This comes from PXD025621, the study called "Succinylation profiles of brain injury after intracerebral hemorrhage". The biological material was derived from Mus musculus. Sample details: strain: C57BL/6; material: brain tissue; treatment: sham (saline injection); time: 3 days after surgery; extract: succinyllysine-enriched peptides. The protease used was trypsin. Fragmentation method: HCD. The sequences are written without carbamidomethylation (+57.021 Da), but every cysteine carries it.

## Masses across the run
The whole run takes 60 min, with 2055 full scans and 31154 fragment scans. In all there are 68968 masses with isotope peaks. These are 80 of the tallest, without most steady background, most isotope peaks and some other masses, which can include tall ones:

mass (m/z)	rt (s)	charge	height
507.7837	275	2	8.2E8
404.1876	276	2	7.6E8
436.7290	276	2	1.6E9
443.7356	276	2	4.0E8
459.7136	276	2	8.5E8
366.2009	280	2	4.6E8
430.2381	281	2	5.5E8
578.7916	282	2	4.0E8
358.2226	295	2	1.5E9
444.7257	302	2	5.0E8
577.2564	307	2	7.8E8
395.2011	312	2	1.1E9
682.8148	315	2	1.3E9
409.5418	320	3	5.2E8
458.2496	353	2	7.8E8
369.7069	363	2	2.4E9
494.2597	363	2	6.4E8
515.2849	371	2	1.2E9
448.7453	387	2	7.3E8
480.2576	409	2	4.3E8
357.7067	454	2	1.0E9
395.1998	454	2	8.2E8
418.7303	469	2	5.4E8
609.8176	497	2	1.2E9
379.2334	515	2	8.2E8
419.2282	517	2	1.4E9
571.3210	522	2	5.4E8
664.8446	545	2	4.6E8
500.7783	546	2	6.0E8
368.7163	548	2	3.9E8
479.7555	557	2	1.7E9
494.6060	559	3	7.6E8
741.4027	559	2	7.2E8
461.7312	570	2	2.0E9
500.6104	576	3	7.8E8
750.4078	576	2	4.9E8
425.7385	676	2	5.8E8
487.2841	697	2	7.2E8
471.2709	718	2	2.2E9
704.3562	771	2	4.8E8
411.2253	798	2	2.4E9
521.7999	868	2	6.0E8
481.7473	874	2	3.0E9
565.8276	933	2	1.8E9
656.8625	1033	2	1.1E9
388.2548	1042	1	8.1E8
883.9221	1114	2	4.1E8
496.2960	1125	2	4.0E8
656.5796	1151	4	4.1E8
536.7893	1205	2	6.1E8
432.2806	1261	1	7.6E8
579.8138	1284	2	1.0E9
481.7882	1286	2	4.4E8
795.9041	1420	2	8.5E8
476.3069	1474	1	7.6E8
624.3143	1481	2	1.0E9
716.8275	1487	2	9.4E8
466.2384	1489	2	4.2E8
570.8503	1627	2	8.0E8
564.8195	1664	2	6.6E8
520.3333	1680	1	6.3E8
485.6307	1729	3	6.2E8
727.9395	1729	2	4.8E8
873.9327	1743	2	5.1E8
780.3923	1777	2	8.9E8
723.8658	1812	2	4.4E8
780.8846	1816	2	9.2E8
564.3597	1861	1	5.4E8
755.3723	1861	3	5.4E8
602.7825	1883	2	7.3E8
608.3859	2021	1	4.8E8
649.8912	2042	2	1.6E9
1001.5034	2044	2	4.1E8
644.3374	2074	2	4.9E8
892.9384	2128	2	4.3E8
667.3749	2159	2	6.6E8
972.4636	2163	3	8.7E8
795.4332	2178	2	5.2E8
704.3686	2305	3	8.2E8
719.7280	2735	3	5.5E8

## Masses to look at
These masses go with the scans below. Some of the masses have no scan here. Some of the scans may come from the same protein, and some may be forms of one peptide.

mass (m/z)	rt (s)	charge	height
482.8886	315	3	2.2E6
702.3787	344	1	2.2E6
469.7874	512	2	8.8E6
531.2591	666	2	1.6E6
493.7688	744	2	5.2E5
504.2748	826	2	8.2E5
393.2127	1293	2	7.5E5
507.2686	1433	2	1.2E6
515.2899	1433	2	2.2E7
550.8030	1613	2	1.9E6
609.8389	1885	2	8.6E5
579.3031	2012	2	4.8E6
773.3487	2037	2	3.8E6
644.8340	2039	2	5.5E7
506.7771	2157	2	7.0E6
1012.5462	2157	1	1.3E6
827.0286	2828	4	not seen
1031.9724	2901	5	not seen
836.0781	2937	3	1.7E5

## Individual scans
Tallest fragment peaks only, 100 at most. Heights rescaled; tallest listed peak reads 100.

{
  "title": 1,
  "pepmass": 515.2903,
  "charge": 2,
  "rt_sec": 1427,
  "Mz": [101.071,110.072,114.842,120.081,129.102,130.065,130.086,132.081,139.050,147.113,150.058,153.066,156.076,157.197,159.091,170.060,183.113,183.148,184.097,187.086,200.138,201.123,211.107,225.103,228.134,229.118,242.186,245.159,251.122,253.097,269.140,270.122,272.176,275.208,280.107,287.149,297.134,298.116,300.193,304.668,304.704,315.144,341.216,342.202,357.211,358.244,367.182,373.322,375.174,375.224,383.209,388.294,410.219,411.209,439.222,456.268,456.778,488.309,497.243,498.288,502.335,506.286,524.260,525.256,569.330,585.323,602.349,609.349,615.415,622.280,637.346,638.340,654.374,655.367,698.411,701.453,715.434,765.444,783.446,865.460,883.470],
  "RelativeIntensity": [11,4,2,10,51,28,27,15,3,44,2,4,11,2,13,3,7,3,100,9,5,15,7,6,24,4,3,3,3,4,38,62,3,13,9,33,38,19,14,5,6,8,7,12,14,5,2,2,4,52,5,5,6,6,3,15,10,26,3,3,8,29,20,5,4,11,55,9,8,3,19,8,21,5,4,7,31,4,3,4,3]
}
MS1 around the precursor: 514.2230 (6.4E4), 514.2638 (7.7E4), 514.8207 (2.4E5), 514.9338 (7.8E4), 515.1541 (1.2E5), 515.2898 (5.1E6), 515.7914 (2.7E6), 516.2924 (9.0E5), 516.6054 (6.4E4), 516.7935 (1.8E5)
Explained peaks: y1 = 147.113, y2 = 375.224, y3 = 488.309, y4 = 602.349, y5 = 715.434, b2 = 315.144, b6 = 883.470, y1-H2O = 129.102, y1-NH3 = 130.086, y2-H2O = 357.211, y4-NH3 = 585.323, y5-NH3 = 698.411, b2-H2O = 297.134, b2-NH3 = 298.116, b3-H2O = 410.219, b3-NH3 = 411.209, b4-H2O = 524.260, b5-H2O = 637.346, b6-H2O = 865.460, a1 = 101.071, a2 = 287.149, parent-H2O²⁺ = 506.286, int(IN-CO) = 200.138, int(IN) = 228.134, int(INL) = 341.216, int(LK[Succinyl]) = 342.202, int(INLK[Succinyl]) = 569.330, imm(W) = 159.091
Candidate: QWINLK[Succinyl]K, 99%
Source protein: ERI1 exoribonuclease 3 (Eri3, Q8C460)

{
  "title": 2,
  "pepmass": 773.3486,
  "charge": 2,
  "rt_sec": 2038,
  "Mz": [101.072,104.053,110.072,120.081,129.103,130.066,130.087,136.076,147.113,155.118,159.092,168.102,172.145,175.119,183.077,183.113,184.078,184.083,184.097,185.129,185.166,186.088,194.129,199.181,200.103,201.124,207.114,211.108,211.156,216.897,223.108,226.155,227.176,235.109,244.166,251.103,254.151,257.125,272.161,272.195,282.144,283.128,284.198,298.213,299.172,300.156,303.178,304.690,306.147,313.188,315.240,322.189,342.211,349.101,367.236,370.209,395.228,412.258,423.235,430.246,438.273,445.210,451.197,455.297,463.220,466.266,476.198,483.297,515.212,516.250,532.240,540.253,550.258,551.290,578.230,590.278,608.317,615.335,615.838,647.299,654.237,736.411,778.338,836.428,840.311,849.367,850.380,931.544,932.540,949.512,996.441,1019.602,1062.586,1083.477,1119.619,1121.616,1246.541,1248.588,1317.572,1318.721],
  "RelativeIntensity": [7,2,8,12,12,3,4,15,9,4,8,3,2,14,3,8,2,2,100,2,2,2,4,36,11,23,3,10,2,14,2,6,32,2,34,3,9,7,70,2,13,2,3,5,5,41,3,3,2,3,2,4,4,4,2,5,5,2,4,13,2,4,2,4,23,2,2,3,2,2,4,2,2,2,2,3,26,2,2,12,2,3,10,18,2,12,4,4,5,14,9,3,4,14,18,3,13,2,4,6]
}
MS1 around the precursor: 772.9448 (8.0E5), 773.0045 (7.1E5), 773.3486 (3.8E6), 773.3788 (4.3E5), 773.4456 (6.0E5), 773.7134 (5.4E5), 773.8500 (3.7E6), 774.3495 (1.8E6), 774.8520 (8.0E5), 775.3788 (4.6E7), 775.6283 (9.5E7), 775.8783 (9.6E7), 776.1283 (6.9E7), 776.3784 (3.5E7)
Explained peaks: y1 = 147.113, y2 = 244.166, y3 = 430.246, y4 = 590.278, y5 = 647.299, y6 = 778.338, y8 = 996.441, y9 = 1083.477, y10 = 1246.541, y11 = 1317.572, b2 = 300.156, b3 = 463.220, y1-H2O = 129.103, y1-NH3 = 130.087, y2-H2O = 226.155, b2-H2O = 282.144, b2-NH3 = 283.128, b3-H2O = 445.210, b4-H2O = 532.240, a1 = 201.124, a2 = 272.161, int(AY-CO) = 207.114, int(YS-CO) = 223.108, int(AY) = 235.109, int(YS) = 251.103, int(SFA) = 306.147, int(MGC) = 349.101, imm(M) = 104.053, imm(F) = 120.081, imm(Y) = 136.076, imm(W) = 159.092
Candidate: K[Succinyl]AYSFAMGCWPK, 99%
Source protein: ERI1 exoribonuclease 3 (Eri3, Q8C460)

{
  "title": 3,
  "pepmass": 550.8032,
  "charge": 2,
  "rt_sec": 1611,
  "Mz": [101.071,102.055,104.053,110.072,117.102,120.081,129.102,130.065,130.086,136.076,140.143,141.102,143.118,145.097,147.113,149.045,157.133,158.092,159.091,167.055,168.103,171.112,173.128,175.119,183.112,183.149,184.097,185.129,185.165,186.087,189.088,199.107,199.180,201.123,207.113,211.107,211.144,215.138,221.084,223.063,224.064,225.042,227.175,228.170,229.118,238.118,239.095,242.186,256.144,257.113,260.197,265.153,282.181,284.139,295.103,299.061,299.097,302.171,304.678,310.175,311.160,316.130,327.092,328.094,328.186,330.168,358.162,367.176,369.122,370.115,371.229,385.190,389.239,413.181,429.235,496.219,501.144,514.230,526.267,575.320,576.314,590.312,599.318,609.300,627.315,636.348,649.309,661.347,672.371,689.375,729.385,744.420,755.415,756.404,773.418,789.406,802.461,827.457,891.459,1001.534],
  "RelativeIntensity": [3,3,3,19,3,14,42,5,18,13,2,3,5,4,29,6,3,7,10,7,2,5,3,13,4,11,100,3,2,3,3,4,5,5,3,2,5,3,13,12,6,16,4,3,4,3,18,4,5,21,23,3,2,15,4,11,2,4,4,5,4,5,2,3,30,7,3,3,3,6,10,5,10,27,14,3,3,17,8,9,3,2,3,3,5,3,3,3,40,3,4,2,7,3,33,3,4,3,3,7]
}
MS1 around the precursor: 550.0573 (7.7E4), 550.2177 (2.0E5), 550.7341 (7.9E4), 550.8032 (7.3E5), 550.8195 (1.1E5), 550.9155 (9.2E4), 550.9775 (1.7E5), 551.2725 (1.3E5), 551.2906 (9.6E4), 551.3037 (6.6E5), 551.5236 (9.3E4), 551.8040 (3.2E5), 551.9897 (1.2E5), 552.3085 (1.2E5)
Explained peaks: y1 = 147.113, y2 = 260.197, y3 = 389.239, y4 = 575.320, y5 = 672.371, y6 = 773.418, y7 = 1001.534, b2 = 328.186, b3 = 429.235, y1-H2O = 129.102, y1-NH3 = 130.086, y2-H2O = 242.186, y3-H2O = 371.229, y6-H2O = 755.415, b2-H2O = 310.175, b2-NH3 = 311.160, int(PWE) = 413.181, int(TPWE) = 514.230, int(PWEL) = 526.267, imm(E) = 102.055, imm(W) = 159.091
Candidate: VK[Succinyl]TPWELK, 99%
Source protein: ATP synthase F(0) complex subunit 8 (Mtatp8, P03930)

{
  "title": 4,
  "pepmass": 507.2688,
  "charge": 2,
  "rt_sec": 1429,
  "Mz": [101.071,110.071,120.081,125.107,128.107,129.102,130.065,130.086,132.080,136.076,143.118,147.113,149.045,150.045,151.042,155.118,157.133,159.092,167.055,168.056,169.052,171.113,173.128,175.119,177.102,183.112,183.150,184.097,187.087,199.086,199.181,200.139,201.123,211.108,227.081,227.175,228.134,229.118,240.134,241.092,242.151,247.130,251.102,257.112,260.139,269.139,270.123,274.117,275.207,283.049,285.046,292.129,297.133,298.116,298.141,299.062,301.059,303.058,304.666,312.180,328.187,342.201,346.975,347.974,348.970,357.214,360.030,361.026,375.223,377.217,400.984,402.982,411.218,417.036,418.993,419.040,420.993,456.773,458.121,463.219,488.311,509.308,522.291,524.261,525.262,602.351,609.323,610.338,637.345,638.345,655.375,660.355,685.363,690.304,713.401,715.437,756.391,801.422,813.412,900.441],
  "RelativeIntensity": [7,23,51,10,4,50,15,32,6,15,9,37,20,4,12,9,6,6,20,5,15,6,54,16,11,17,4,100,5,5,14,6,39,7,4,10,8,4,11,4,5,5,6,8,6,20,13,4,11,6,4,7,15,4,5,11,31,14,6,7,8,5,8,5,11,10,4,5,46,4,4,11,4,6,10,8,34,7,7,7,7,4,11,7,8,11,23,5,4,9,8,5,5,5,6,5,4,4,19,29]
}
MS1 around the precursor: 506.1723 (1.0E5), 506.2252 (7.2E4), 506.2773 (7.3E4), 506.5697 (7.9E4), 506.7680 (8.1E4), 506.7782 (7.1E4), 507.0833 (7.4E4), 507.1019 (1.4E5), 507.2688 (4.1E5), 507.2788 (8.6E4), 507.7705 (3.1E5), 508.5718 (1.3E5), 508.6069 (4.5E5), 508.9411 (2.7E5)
Explained peaks: y1 = 147.113, y2 = 375.223, y3 = 522.291, y4 = 609.323, y5 = 756.391, y6 = 813.412, y7 = 900.441, b2 = 201.123, y1-H2O = 129.102, y1-NH3 = 130.086, y2-H2O = 357.214, b2-H2O = 183.112, b3-H2O = 240.134, a2 = 173.128, int(SGF-H2O) = 274.117, int(SGF) = 292.129, int(SFK[Succinyl]) = 463.219, imm(F) = 120.081
Candidate: LSGFSFK[Succinyl]K, 99%
Source protein: Myristoylated alanine-rich C-kinase substrate (Marcks, P26645)

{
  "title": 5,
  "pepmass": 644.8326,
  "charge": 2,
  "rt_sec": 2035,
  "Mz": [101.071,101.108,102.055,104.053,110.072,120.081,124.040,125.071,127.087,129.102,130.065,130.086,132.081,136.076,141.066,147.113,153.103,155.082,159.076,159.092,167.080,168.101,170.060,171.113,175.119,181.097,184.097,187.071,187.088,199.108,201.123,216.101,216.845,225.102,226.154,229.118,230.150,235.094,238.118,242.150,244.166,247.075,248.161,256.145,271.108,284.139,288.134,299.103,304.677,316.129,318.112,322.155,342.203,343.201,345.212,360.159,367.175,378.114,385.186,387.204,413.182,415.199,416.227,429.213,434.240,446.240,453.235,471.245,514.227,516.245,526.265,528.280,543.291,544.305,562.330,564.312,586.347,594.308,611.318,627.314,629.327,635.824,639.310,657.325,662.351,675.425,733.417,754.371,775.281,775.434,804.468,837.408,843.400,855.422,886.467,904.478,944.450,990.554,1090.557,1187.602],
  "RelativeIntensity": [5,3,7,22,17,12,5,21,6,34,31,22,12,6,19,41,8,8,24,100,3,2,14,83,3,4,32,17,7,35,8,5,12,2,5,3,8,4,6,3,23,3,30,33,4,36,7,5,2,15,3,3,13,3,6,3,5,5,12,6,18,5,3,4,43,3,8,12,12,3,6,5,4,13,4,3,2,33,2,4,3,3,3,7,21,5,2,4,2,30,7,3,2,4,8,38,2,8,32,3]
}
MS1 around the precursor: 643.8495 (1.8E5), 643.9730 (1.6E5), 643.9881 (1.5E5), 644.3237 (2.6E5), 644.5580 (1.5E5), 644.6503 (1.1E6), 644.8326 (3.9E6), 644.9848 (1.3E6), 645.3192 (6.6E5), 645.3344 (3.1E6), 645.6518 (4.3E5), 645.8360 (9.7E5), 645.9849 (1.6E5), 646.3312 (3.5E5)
Explained peaks: y1 = 147.113, y2 = 248.161, y3 = 434.240, y4 = 662.351, y5 = 775.434, y6 = 904.478, y7 = 1090.557, y8 = 1187.602, y8²⁺ = 594.308, b2 = 199.108, b3 = 385.186, b4 = 514.227, b5 = 627.314, b6 = 855.422, y1-H2O = 129.102, y1-NH3 = 130.086, y2-H2O = 230.150, y3-H2O = 416.227, y6-H2O = 886.467, b2-H2O = 181.097, b3-H2O = 367.175, b6-H2O = 837.408, a2 = 171.113, parent-H2O²⁺ = 635.824, int(PW-CO) = 256.145, int(PW) = 284.139, int(WT) = 288.134, int(WE) = 316.129, int(LK[Succinyl]) = 342.203, int(K[Succinyl]W-CO) = 387.204, int(PWE) = 413.182, int(K[Succinyl]W) = 415.199, int(WEL) = 429.213, int(ELK[Succinyl]-H2O) = 453.235, int(ELK[Succinyl]) = 471.245, int(K[Succinyl]WT) = 516.245, int(PWEL) = 526.265, int(LK[Succinyl]W) = 528.280, int(LK[Succinyl]WT) = 629.327, int(WELK[Succinyl]) = 657.325, imm(K) = 101.108, imm(E) = 102.055, imm(W) = 159.092
Candidate: TPWELK[Succinyl]WTK, 99%
Source protein: ATP synthase F(0) complex subunit 8 (Mtatp8, P03930)

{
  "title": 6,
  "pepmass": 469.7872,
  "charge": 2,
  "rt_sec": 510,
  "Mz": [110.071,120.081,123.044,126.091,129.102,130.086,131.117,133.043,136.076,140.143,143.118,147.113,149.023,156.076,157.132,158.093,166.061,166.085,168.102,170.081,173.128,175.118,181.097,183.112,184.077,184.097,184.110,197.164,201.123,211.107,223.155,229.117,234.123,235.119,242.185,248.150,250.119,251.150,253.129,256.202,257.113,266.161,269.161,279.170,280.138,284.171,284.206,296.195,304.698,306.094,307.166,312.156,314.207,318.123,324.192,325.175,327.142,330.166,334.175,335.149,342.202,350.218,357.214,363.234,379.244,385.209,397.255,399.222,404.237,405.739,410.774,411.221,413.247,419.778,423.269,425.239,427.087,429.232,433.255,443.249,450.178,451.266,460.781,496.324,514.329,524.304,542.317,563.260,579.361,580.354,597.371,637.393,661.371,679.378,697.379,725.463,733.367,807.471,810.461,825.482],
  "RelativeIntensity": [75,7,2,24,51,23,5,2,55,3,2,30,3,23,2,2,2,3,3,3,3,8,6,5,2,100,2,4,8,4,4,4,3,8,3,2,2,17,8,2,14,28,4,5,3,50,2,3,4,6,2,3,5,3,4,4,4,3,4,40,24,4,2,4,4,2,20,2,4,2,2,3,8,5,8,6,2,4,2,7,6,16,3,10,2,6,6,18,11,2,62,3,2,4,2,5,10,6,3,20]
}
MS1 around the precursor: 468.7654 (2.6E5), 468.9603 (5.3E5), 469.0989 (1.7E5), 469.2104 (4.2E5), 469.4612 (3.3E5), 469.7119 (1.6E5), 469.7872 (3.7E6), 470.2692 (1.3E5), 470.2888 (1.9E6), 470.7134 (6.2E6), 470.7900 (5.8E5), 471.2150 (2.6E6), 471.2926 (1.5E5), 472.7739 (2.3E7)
Explained peaks: y1 = 147.113, y2 = 284.171, y3 = 397.255, y4 = 496.324, y5 = 597.371, y6 = 825.482, y6²⁺ = 413.247, b2 = 342.202, b3 = 443.249, b4 = 542.317, y1-H2O = 129.102, y1-NH3 = 130.086, y2-H2O = 266.161, y3-H2O = 379.244, y5-H2O = 579.361, y6-H2O = 807.471, y6-H2O²⁺ = 404.237, b2-H2O = 324.192, b2-NH3 = 325.175, b3-H2O = 425.239, b4-H2O = 524.304, b5-H2O = 637.393, a2 = 314.207, parent-H2O²⁺ = 460.781, int(VLH) = 350.218, int(K[Succinyl]TV-H2O) = 411.221, int(K[Succinyl]TV) = 429.232, int(TVLH) = 451.266, imm(H) = 110.071
Candidate: LK[Succinyl]TVLHK, 99%
Source protein: Alanine aminotransferase 2 (Gpt2, Q8BGT5)

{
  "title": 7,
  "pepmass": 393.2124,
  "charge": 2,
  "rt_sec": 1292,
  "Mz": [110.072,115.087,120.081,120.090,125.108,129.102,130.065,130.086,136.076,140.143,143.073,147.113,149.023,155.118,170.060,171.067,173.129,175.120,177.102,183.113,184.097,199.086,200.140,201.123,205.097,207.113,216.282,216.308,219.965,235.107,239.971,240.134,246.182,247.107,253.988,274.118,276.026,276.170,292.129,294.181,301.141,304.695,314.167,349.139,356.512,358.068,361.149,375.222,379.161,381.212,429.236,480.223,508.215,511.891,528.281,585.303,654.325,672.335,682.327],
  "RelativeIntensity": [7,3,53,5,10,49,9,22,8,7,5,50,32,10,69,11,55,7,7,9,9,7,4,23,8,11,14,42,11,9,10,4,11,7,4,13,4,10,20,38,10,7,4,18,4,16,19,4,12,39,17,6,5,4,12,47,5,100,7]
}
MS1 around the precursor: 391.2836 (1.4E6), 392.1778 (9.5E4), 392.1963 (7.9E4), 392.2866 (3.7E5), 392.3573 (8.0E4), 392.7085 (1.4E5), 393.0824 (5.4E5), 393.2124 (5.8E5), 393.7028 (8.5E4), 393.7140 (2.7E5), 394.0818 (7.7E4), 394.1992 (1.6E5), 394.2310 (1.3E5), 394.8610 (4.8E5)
Relative to scan 4, the neutral mass is about 228.11 Da lighter. Recurring here: that scan's b2 and y1. Shifted by that mass: that scan's y3 to 294.181 (y2 here), y4 to 381.212 (y3 here), y5 to 528.281 (y4 here), y6 to 585.303 (y5 here), y7 to 672.335 (y6 here).
Explained peaks: y1 = 147.113, y2 = 294.181, y3 = 381.212, y4 = 528.281, y5 = 585.303, y6 = 672.335, b2 = 201.123, y1-H2O = 129.102, y1-NH3 = 130.086, y2-H2O = 276.170, y6-H2O = 654.325, b2-H2O = 183.113, b3-H2O = 240.134, a2 = 173.129, int(GF-CO) = 177.102, int(GF) = 205.097, int(FS-CO) = 207.113, int(FS) = 235.107, int(SGF-H2O) = 274.118, int(SGF) = 292.129, int(SGFS) = 379.161, imm(F) = 120.081
Candidate: LSGFSFK, 99%
Source protein: Myristoylated alanine-rich C-kinase substrate (Marcks, P26645)

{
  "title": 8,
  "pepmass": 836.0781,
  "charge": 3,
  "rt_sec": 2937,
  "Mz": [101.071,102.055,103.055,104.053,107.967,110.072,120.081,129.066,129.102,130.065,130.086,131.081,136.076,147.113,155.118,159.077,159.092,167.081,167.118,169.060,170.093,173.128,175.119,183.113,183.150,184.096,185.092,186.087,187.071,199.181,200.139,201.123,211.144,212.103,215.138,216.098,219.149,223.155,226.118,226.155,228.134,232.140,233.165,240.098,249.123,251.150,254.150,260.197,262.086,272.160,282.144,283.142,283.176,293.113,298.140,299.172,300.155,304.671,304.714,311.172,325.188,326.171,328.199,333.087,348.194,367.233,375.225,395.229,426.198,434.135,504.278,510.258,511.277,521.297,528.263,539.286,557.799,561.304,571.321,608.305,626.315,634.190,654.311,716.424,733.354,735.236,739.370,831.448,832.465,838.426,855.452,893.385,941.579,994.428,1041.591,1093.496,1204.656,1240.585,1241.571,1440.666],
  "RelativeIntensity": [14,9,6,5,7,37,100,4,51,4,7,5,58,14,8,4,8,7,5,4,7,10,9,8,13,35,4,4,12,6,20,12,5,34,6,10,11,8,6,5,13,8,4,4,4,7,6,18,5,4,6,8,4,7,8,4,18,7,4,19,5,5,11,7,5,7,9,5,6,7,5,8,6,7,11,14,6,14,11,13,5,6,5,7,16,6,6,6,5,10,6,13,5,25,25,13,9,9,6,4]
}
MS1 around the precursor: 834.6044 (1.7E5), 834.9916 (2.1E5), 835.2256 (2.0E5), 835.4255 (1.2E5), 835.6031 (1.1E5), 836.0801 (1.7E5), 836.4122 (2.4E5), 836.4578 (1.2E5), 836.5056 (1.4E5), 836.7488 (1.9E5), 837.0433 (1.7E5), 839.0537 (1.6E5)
Explained peaks: y1 = 147.113, y2 = 260.197, y3 = 375.225, y4 = 561.304, y6 = 733.354, y7 = 893.385, y8 = 994.428, y9 = 1093.496, y10 = 1240.585, y12 = 1440.666, b2 = 187.071, b3 = 300.155, b5 = 528.263, b7 = 739.370, b8 = 838.426, y1-H2O = 129.102, y1-NH3 = 130.086, b2-H2O = 169.060, b3-H2O = 282.144, b4-H2O = 395.229, b5-H2O = 510.258, a1 = 102.055, a2 = 159.077, a3 = 272.160, int(PNV) = 311.172, int(LDP) = 326.171, int(CGD) = 333.087, int(SIF) = 348.194, int(DPNV) = 426.198, int(TCGD) = 434.135, int(PNVK[Succinyl]) = 539.286, int(PNVK[Succinyl]S) = 626.315, imm(F) = 120.081, imm(W) = 159.092
Candidate: EGLLDPNVK[Succinyl]SIFVTCGDWDLK, 99%
Source protein: ERI1 exoribonuclease 3 (Eri3, Q8C460)

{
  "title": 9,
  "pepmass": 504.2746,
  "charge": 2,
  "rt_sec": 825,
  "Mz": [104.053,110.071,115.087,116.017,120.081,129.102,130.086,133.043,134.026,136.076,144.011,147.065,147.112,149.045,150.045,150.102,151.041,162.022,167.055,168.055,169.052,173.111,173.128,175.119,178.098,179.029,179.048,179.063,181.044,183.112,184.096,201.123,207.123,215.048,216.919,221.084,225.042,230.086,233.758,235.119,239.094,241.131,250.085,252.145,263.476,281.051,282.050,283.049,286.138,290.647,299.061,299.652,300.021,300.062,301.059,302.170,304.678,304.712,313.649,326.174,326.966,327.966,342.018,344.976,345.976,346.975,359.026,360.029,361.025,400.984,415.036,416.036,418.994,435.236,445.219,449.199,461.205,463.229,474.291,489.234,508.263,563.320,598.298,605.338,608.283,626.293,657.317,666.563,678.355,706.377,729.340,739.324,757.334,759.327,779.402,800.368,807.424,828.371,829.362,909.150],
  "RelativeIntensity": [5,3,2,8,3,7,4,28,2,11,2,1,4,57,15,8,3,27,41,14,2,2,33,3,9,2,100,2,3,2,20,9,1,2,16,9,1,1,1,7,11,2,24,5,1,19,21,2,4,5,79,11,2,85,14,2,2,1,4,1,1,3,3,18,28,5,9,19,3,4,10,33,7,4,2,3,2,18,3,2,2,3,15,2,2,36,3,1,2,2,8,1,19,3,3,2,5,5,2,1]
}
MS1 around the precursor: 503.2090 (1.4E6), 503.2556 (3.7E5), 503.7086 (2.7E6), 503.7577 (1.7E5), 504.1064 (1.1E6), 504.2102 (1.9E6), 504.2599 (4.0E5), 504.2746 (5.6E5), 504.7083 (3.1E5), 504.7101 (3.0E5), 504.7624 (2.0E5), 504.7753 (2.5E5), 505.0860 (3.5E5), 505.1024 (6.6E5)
Explained peaks: y1 = 147.112, y3 = 474.291, y4 = 605.338, y5 = 706.377, y6 = 807.424, b2 = 201.123, b3 = 302.170, y1-H2O = 129.102, y1-NH3 = 130.086, b2-H2O = 183.112, a2 = 173.128, imm(M) = 104.053
Candidate: SLTTMK[Succinyl]VK, 55%
Source protein: ATP synthase F(0) complex subunit 8 (Mtatp8, P03930), if the peptide is right

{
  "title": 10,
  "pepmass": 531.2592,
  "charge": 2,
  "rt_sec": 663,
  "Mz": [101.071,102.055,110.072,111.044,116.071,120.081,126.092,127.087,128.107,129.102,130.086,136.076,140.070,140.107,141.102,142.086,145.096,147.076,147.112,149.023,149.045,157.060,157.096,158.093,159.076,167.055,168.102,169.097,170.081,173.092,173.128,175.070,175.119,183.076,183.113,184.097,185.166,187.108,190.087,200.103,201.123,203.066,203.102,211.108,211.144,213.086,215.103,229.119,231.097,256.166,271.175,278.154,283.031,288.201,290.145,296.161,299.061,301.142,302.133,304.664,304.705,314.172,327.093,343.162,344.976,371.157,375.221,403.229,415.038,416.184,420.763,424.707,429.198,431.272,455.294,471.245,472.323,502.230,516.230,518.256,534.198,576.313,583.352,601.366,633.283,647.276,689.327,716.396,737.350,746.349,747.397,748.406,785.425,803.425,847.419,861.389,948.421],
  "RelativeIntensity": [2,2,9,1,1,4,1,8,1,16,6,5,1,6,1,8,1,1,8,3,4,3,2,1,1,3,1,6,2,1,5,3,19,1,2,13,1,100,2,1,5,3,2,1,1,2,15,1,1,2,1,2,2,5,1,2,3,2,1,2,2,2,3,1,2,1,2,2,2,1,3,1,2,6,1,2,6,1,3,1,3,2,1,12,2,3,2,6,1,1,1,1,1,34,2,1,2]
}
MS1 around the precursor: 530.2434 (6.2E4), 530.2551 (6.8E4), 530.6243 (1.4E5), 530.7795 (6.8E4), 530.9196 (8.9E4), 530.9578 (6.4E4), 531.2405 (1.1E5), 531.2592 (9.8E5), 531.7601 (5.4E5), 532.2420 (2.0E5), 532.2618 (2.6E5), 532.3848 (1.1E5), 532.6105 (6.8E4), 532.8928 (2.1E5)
Explained peaks: y1 = 175.119, y2 = 290.145, y3 = 403.229, y4 = 518.256, y5 = 633.283, y6 = 861.389, y7 = 948.421, b2 = 201.123, y1-NH3 = 158.093, b2-H2O = 183.113, a2 = 173.128
Candidate: LSK[Succinyl]DDIDR, 90%
Source protein: Heat shock-related 70 kDa protein 2 (Hspa2, P17156)

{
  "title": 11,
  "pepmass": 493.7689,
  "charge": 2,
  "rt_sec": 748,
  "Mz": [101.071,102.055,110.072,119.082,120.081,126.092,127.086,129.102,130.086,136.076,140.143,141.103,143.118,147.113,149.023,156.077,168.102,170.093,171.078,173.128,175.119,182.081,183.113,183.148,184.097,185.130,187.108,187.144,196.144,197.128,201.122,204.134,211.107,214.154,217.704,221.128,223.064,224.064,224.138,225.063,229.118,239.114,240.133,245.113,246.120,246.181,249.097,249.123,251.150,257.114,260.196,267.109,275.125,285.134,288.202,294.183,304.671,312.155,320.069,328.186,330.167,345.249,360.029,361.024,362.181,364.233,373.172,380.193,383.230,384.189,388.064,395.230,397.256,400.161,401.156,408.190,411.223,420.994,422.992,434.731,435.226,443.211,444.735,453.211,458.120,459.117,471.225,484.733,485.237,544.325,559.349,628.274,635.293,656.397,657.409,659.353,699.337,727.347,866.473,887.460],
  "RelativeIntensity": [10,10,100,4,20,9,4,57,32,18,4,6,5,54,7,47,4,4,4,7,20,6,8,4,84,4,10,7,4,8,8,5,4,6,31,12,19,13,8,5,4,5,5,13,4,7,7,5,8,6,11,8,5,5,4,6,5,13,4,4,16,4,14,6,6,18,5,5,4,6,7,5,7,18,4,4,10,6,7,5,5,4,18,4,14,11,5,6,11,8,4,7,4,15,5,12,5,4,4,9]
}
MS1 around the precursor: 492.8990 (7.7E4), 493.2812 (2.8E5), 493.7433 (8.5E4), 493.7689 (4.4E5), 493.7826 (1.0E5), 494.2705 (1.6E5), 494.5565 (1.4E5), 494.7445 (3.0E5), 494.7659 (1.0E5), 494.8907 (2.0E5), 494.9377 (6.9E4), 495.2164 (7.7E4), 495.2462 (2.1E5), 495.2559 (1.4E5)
Explained peaks: y1 = 147.113, y2 = 260.196, y3 = 397.256, y4 = 544.325, y5 = 659.353, y6 = 887.460, b2 = 328.186, b3 = 443.211, b5 = 727.347, y1-H2O = 129.102, y1-NH3 = 130.086, y6-H2O²⁺ = 435.226, int(DFH) = 400.161, int(K[Succinyl]DFH) = 628.274, imm(H) = 110.072, imm(F) = 120.081
Candidate: VK[Succinyl]DFHLK, 99%
Source protein: Alanine aminotransferase 2 (Gpt2, Q8BGT5)

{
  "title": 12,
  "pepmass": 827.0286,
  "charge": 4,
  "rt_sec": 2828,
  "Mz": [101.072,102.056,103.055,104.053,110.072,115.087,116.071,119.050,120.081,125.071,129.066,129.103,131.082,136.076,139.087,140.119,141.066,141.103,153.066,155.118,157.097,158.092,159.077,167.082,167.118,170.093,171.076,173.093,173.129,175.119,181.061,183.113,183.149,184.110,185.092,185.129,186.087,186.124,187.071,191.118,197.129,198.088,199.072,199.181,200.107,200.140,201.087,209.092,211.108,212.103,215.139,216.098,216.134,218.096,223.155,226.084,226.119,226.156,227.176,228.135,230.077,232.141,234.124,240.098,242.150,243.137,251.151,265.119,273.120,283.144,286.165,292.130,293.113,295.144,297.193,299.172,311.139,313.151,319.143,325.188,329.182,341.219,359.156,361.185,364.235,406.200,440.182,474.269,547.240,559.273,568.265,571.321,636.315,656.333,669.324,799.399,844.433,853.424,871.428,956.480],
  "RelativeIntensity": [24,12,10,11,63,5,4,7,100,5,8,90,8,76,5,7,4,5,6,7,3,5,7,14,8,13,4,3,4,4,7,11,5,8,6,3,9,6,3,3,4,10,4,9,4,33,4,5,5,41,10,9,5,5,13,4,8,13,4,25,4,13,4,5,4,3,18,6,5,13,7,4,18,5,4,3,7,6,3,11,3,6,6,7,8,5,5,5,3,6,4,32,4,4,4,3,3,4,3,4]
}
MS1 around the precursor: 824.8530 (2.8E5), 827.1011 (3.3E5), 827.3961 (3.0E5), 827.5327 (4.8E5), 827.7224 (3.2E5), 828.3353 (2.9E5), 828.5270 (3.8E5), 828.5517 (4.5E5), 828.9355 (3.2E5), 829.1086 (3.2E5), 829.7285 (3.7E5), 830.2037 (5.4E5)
Explained peaks: no assignments
Candidate: unidentified

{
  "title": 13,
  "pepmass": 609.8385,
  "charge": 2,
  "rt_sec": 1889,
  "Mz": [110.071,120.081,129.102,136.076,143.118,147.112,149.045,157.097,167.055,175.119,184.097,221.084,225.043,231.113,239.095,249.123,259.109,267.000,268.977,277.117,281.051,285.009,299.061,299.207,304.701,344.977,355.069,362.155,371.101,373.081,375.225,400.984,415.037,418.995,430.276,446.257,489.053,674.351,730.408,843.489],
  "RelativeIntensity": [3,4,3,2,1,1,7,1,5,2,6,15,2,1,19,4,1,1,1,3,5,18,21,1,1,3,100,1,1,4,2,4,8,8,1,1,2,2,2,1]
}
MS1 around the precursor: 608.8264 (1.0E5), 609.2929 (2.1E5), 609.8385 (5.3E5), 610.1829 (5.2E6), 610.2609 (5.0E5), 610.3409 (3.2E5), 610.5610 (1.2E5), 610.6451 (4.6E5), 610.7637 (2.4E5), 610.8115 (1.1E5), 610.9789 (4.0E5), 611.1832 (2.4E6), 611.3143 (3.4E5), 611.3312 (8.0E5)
Explained peaks: y1 = 147.112, y2 = 375.225, y3 = 446.257, y6 = 730.408, y7 = 843.489, b2 = 277.117, y1-H2O = 129.102, b2-H2O = 259.109, a2 = 249.123, imm(F) = 120.081
Candidate: EFVLGNLAK[Succinyl]K, 90%
Source protein: Alanine aminotransferase 2 (Gpt2, Q8BGT5)

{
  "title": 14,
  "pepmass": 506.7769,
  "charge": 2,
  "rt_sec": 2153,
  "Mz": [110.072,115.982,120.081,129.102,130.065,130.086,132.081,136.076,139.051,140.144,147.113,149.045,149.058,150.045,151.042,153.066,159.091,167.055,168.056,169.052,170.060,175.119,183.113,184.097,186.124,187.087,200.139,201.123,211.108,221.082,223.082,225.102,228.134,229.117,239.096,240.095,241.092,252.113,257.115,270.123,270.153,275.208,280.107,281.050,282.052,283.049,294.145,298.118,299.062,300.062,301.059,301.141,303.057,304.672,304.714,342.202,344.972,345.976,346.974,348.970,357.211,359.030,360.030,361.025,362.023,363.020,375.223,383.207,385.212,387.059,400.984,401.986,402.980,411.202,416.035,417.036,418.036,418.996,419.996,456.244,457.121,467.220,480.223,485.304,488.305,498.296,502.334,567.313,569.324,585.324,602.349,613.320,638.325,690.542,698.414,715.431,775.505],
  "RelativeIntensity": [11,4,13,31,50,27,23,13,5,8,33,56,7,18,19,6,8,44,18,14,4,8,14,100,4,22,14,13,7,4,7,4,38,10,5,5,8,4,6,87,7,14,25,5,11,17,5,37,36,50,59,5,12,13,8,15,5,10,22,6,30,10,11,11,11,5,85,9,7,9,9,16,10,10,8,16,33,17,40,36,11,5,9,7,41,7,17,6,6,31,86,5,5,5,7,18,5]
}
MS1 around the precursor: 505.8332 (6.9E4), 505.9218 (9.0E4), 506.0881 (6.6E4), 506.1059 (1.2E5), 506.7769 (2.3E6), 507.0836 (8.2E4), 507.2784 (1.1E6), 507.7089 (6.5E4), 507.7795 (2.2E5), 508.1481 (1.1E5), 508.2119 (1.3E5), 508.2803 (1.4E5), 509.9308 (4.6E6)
Relative to scan 1, the neutral mass is about 17.03 Da lighter. Shared peaks include scan 1's y1, y2, y3, y4 and y5. Shifted by that mass: scan 1's b2 to 298.118.
Explained peaks: y1 = 147.113, y2 = 375.223, y3 = 488.305, y4 = 602.349, y5 = 715.431, b2 = 298.118, b3 = 411.202, b5 = 638.325, y1-H2O = 129.102, y1-NH3 = 130.086, y2-H2O = 357.211, y4-NH3 = 585.324, b2-H2O = 280.107, a2 = 270.123, a3 = 383.207, int(NLK[Succinyl]) = 456.244, int(INLK[Succinyl]) = 569.324, imm(W) = 159.091
Candidate: [Gln->pyro-Glu]-QWINLK[Succinyl]K, 99%
Source protein: ERI1 exoribonuclease 3 (Eri3, Q8C460)

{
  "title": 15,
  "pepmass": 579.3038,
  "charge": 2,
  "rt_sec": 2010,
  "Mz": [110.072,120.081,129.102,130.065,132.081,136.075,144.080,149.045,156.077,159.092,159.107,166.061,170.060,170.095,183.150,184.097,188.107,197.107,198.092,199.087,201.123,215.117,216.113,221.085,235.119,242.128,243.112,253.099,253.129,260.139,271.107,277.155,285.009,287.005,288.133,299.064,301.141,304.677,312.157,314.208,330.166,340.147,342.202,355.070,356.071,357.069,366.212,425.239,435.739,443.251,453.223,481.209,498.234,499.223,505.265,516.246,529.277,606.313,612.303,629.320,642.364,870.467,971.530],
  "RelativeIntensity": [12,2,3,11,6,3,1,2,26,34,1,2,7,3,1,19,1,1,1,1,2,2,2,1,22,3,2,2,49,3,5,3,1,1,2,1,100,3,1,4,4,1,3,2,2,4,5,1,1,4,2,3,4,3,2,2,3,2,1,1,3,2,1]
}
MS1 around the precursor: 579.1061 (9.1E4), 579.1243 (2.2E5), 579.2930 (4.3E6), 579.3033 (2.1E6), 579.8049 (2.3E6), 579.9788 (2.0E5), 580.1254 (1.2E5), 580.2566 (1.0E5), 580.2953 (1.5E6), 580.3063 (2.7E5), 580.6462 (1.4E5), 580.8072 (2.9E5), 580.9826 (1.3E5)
Explained peaks: y1 = 156.077, y2 = 253.129, y3 = 366.212, y4 = 529.277, y5 = 642.364, y6 = 870.467, y6²⁺ = 435.739, y7 = 971.530, b2 = 288.133, b3 = 516.246, b4 = 629.320, y2-H2O = 235.119, b3-H2O = 498.234, b3-NH3 = 499.223, b4-NH3 = 612.303, a2 = 260.139, int(TK[Succinyl]I-H2O) = 425.239, int(TK[Succinyl]I) = 443.251, int(K[Succinyl]IY) = 505.265, int(TK[Succinyl]IY) = 606.313, imm(H) = 110.072, imm(Y) = 136.075, imm(W) = 159.092
Candidate: WTK[Succinyl]IYLPH, 90%
Source protein: ATP synthase F(0) complex subunit 8 (Mtatp8, P03930)

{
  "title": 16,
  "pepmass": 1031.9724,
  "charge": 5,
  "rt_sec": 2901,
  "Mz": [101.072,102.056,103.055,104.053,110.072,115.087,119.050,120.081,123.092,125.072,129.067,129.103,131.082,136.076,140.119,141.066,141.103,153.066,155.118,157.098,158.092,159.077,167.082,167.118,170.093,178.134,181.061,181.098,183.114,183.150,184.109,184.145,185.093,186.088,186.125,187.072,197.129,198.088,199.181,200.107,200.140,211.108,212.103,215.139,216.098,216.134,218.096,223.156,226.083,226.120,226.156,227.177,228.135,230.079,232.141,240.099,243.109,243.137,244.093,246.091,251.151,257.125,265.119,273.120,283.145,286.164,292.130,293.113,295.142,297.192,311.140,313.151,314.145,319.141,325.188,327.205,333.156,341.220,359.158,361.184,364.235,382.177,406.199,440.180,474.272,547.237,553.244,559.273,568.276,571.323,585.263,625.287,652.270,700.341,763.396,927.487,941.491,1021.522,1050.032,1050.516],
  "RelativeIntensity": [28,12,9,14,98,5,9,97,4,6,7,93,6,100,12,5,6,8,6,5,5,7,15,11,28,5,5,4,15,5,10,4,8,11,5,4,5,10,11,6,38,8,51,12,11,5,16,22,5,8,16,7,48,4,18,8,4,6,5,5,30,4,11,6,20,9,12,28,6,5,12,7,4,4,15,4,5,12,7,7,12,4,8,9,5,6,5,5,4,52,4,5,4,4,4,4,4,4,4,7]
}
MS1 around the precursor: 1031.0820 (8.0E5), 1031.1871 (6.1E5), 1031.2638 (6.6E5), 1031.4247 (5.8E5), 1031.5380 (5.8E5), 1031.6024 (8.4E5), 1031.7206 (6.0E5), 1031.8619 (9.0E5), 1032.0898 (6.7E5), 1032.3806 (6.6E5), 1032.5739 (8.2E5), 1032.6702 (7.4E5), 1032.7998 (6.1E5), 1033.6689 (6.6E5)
Explained peaks: no assignments
Candidate: none found

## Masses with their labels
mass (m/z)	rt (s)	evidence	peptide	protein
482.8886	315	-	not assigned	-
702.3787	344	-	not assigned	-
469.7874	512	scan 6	LK[Succinyl]TVLHK	Gpt2
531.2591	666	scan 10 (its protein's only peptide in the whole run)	LSK[Succinyl]DDIDR	Hspa2 (rests on one peptide)
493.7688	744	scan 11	VK[Succinyl]DFHLK	Gpt2
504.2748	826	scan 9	SLTTMK[Succinyl]VK (uncertain)	Mtatp8, if the peptide is right
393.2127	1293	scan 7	LSGFSFK	Marcks
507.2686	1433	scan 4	LSGFSFK[Succinyl]K	Marcks
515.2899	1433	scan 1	QWINLK[Succinyl]K	Eri3
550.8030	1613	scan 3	VK[Succinyl]TPWELK	Mtatp8
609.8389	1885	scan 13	EFVLGNLAK[Succinyl]K	Gpt2
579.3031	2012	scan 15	WTK[Succinyl]IYLPH	Mtatp8
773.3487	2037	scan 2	K[Succinyl]AYSFAMGCWPK	Eri3
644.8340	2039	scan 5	TPWELK[Succinyl]WTK	Mtatp8
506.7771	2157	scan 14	[Gln->pyro-Glu]-QWINLK[Succinyl]K	Eri3
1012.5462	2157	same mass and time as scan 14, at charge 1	[Gln->pyro-Glu]-QWINLK[Succinyl]K	Eri3
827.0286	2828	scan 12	not assigned	-
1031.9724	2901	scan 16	not assigned	-
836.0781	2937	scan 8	EGLLDPNVK[Succinyl]SIFVTCGDWDLK	Eri3

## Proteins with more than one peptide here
- Scans 1, 2, 8 and 14: 3 peptides of ERI1 exoribonuclease 3 (Eri3, Q8C460). These scans cover residues 231-251 and 271-288 of its 337 residues.
- Scans 3, 5 and 15: 3 peptides of ATP synthase F(0) complex subunit 8 (Mtatp8, P03930). These scans cover residues 47-62 of its 67 residues. Scan 9 may belong here too.
- Scans 4 and 7: 2 peptides of Myristoylated alanine-rich C-kinase substrate (Marcks, P26645). These scans cover residues 159-166 of its 309 residues.
- Scans 6, 11 and 13: 3 peptides of Alanine aminotransferase 2 (Gpt2, Q8BGT5). These scans cover residues 406-415 and 503-516 of its 522 residues.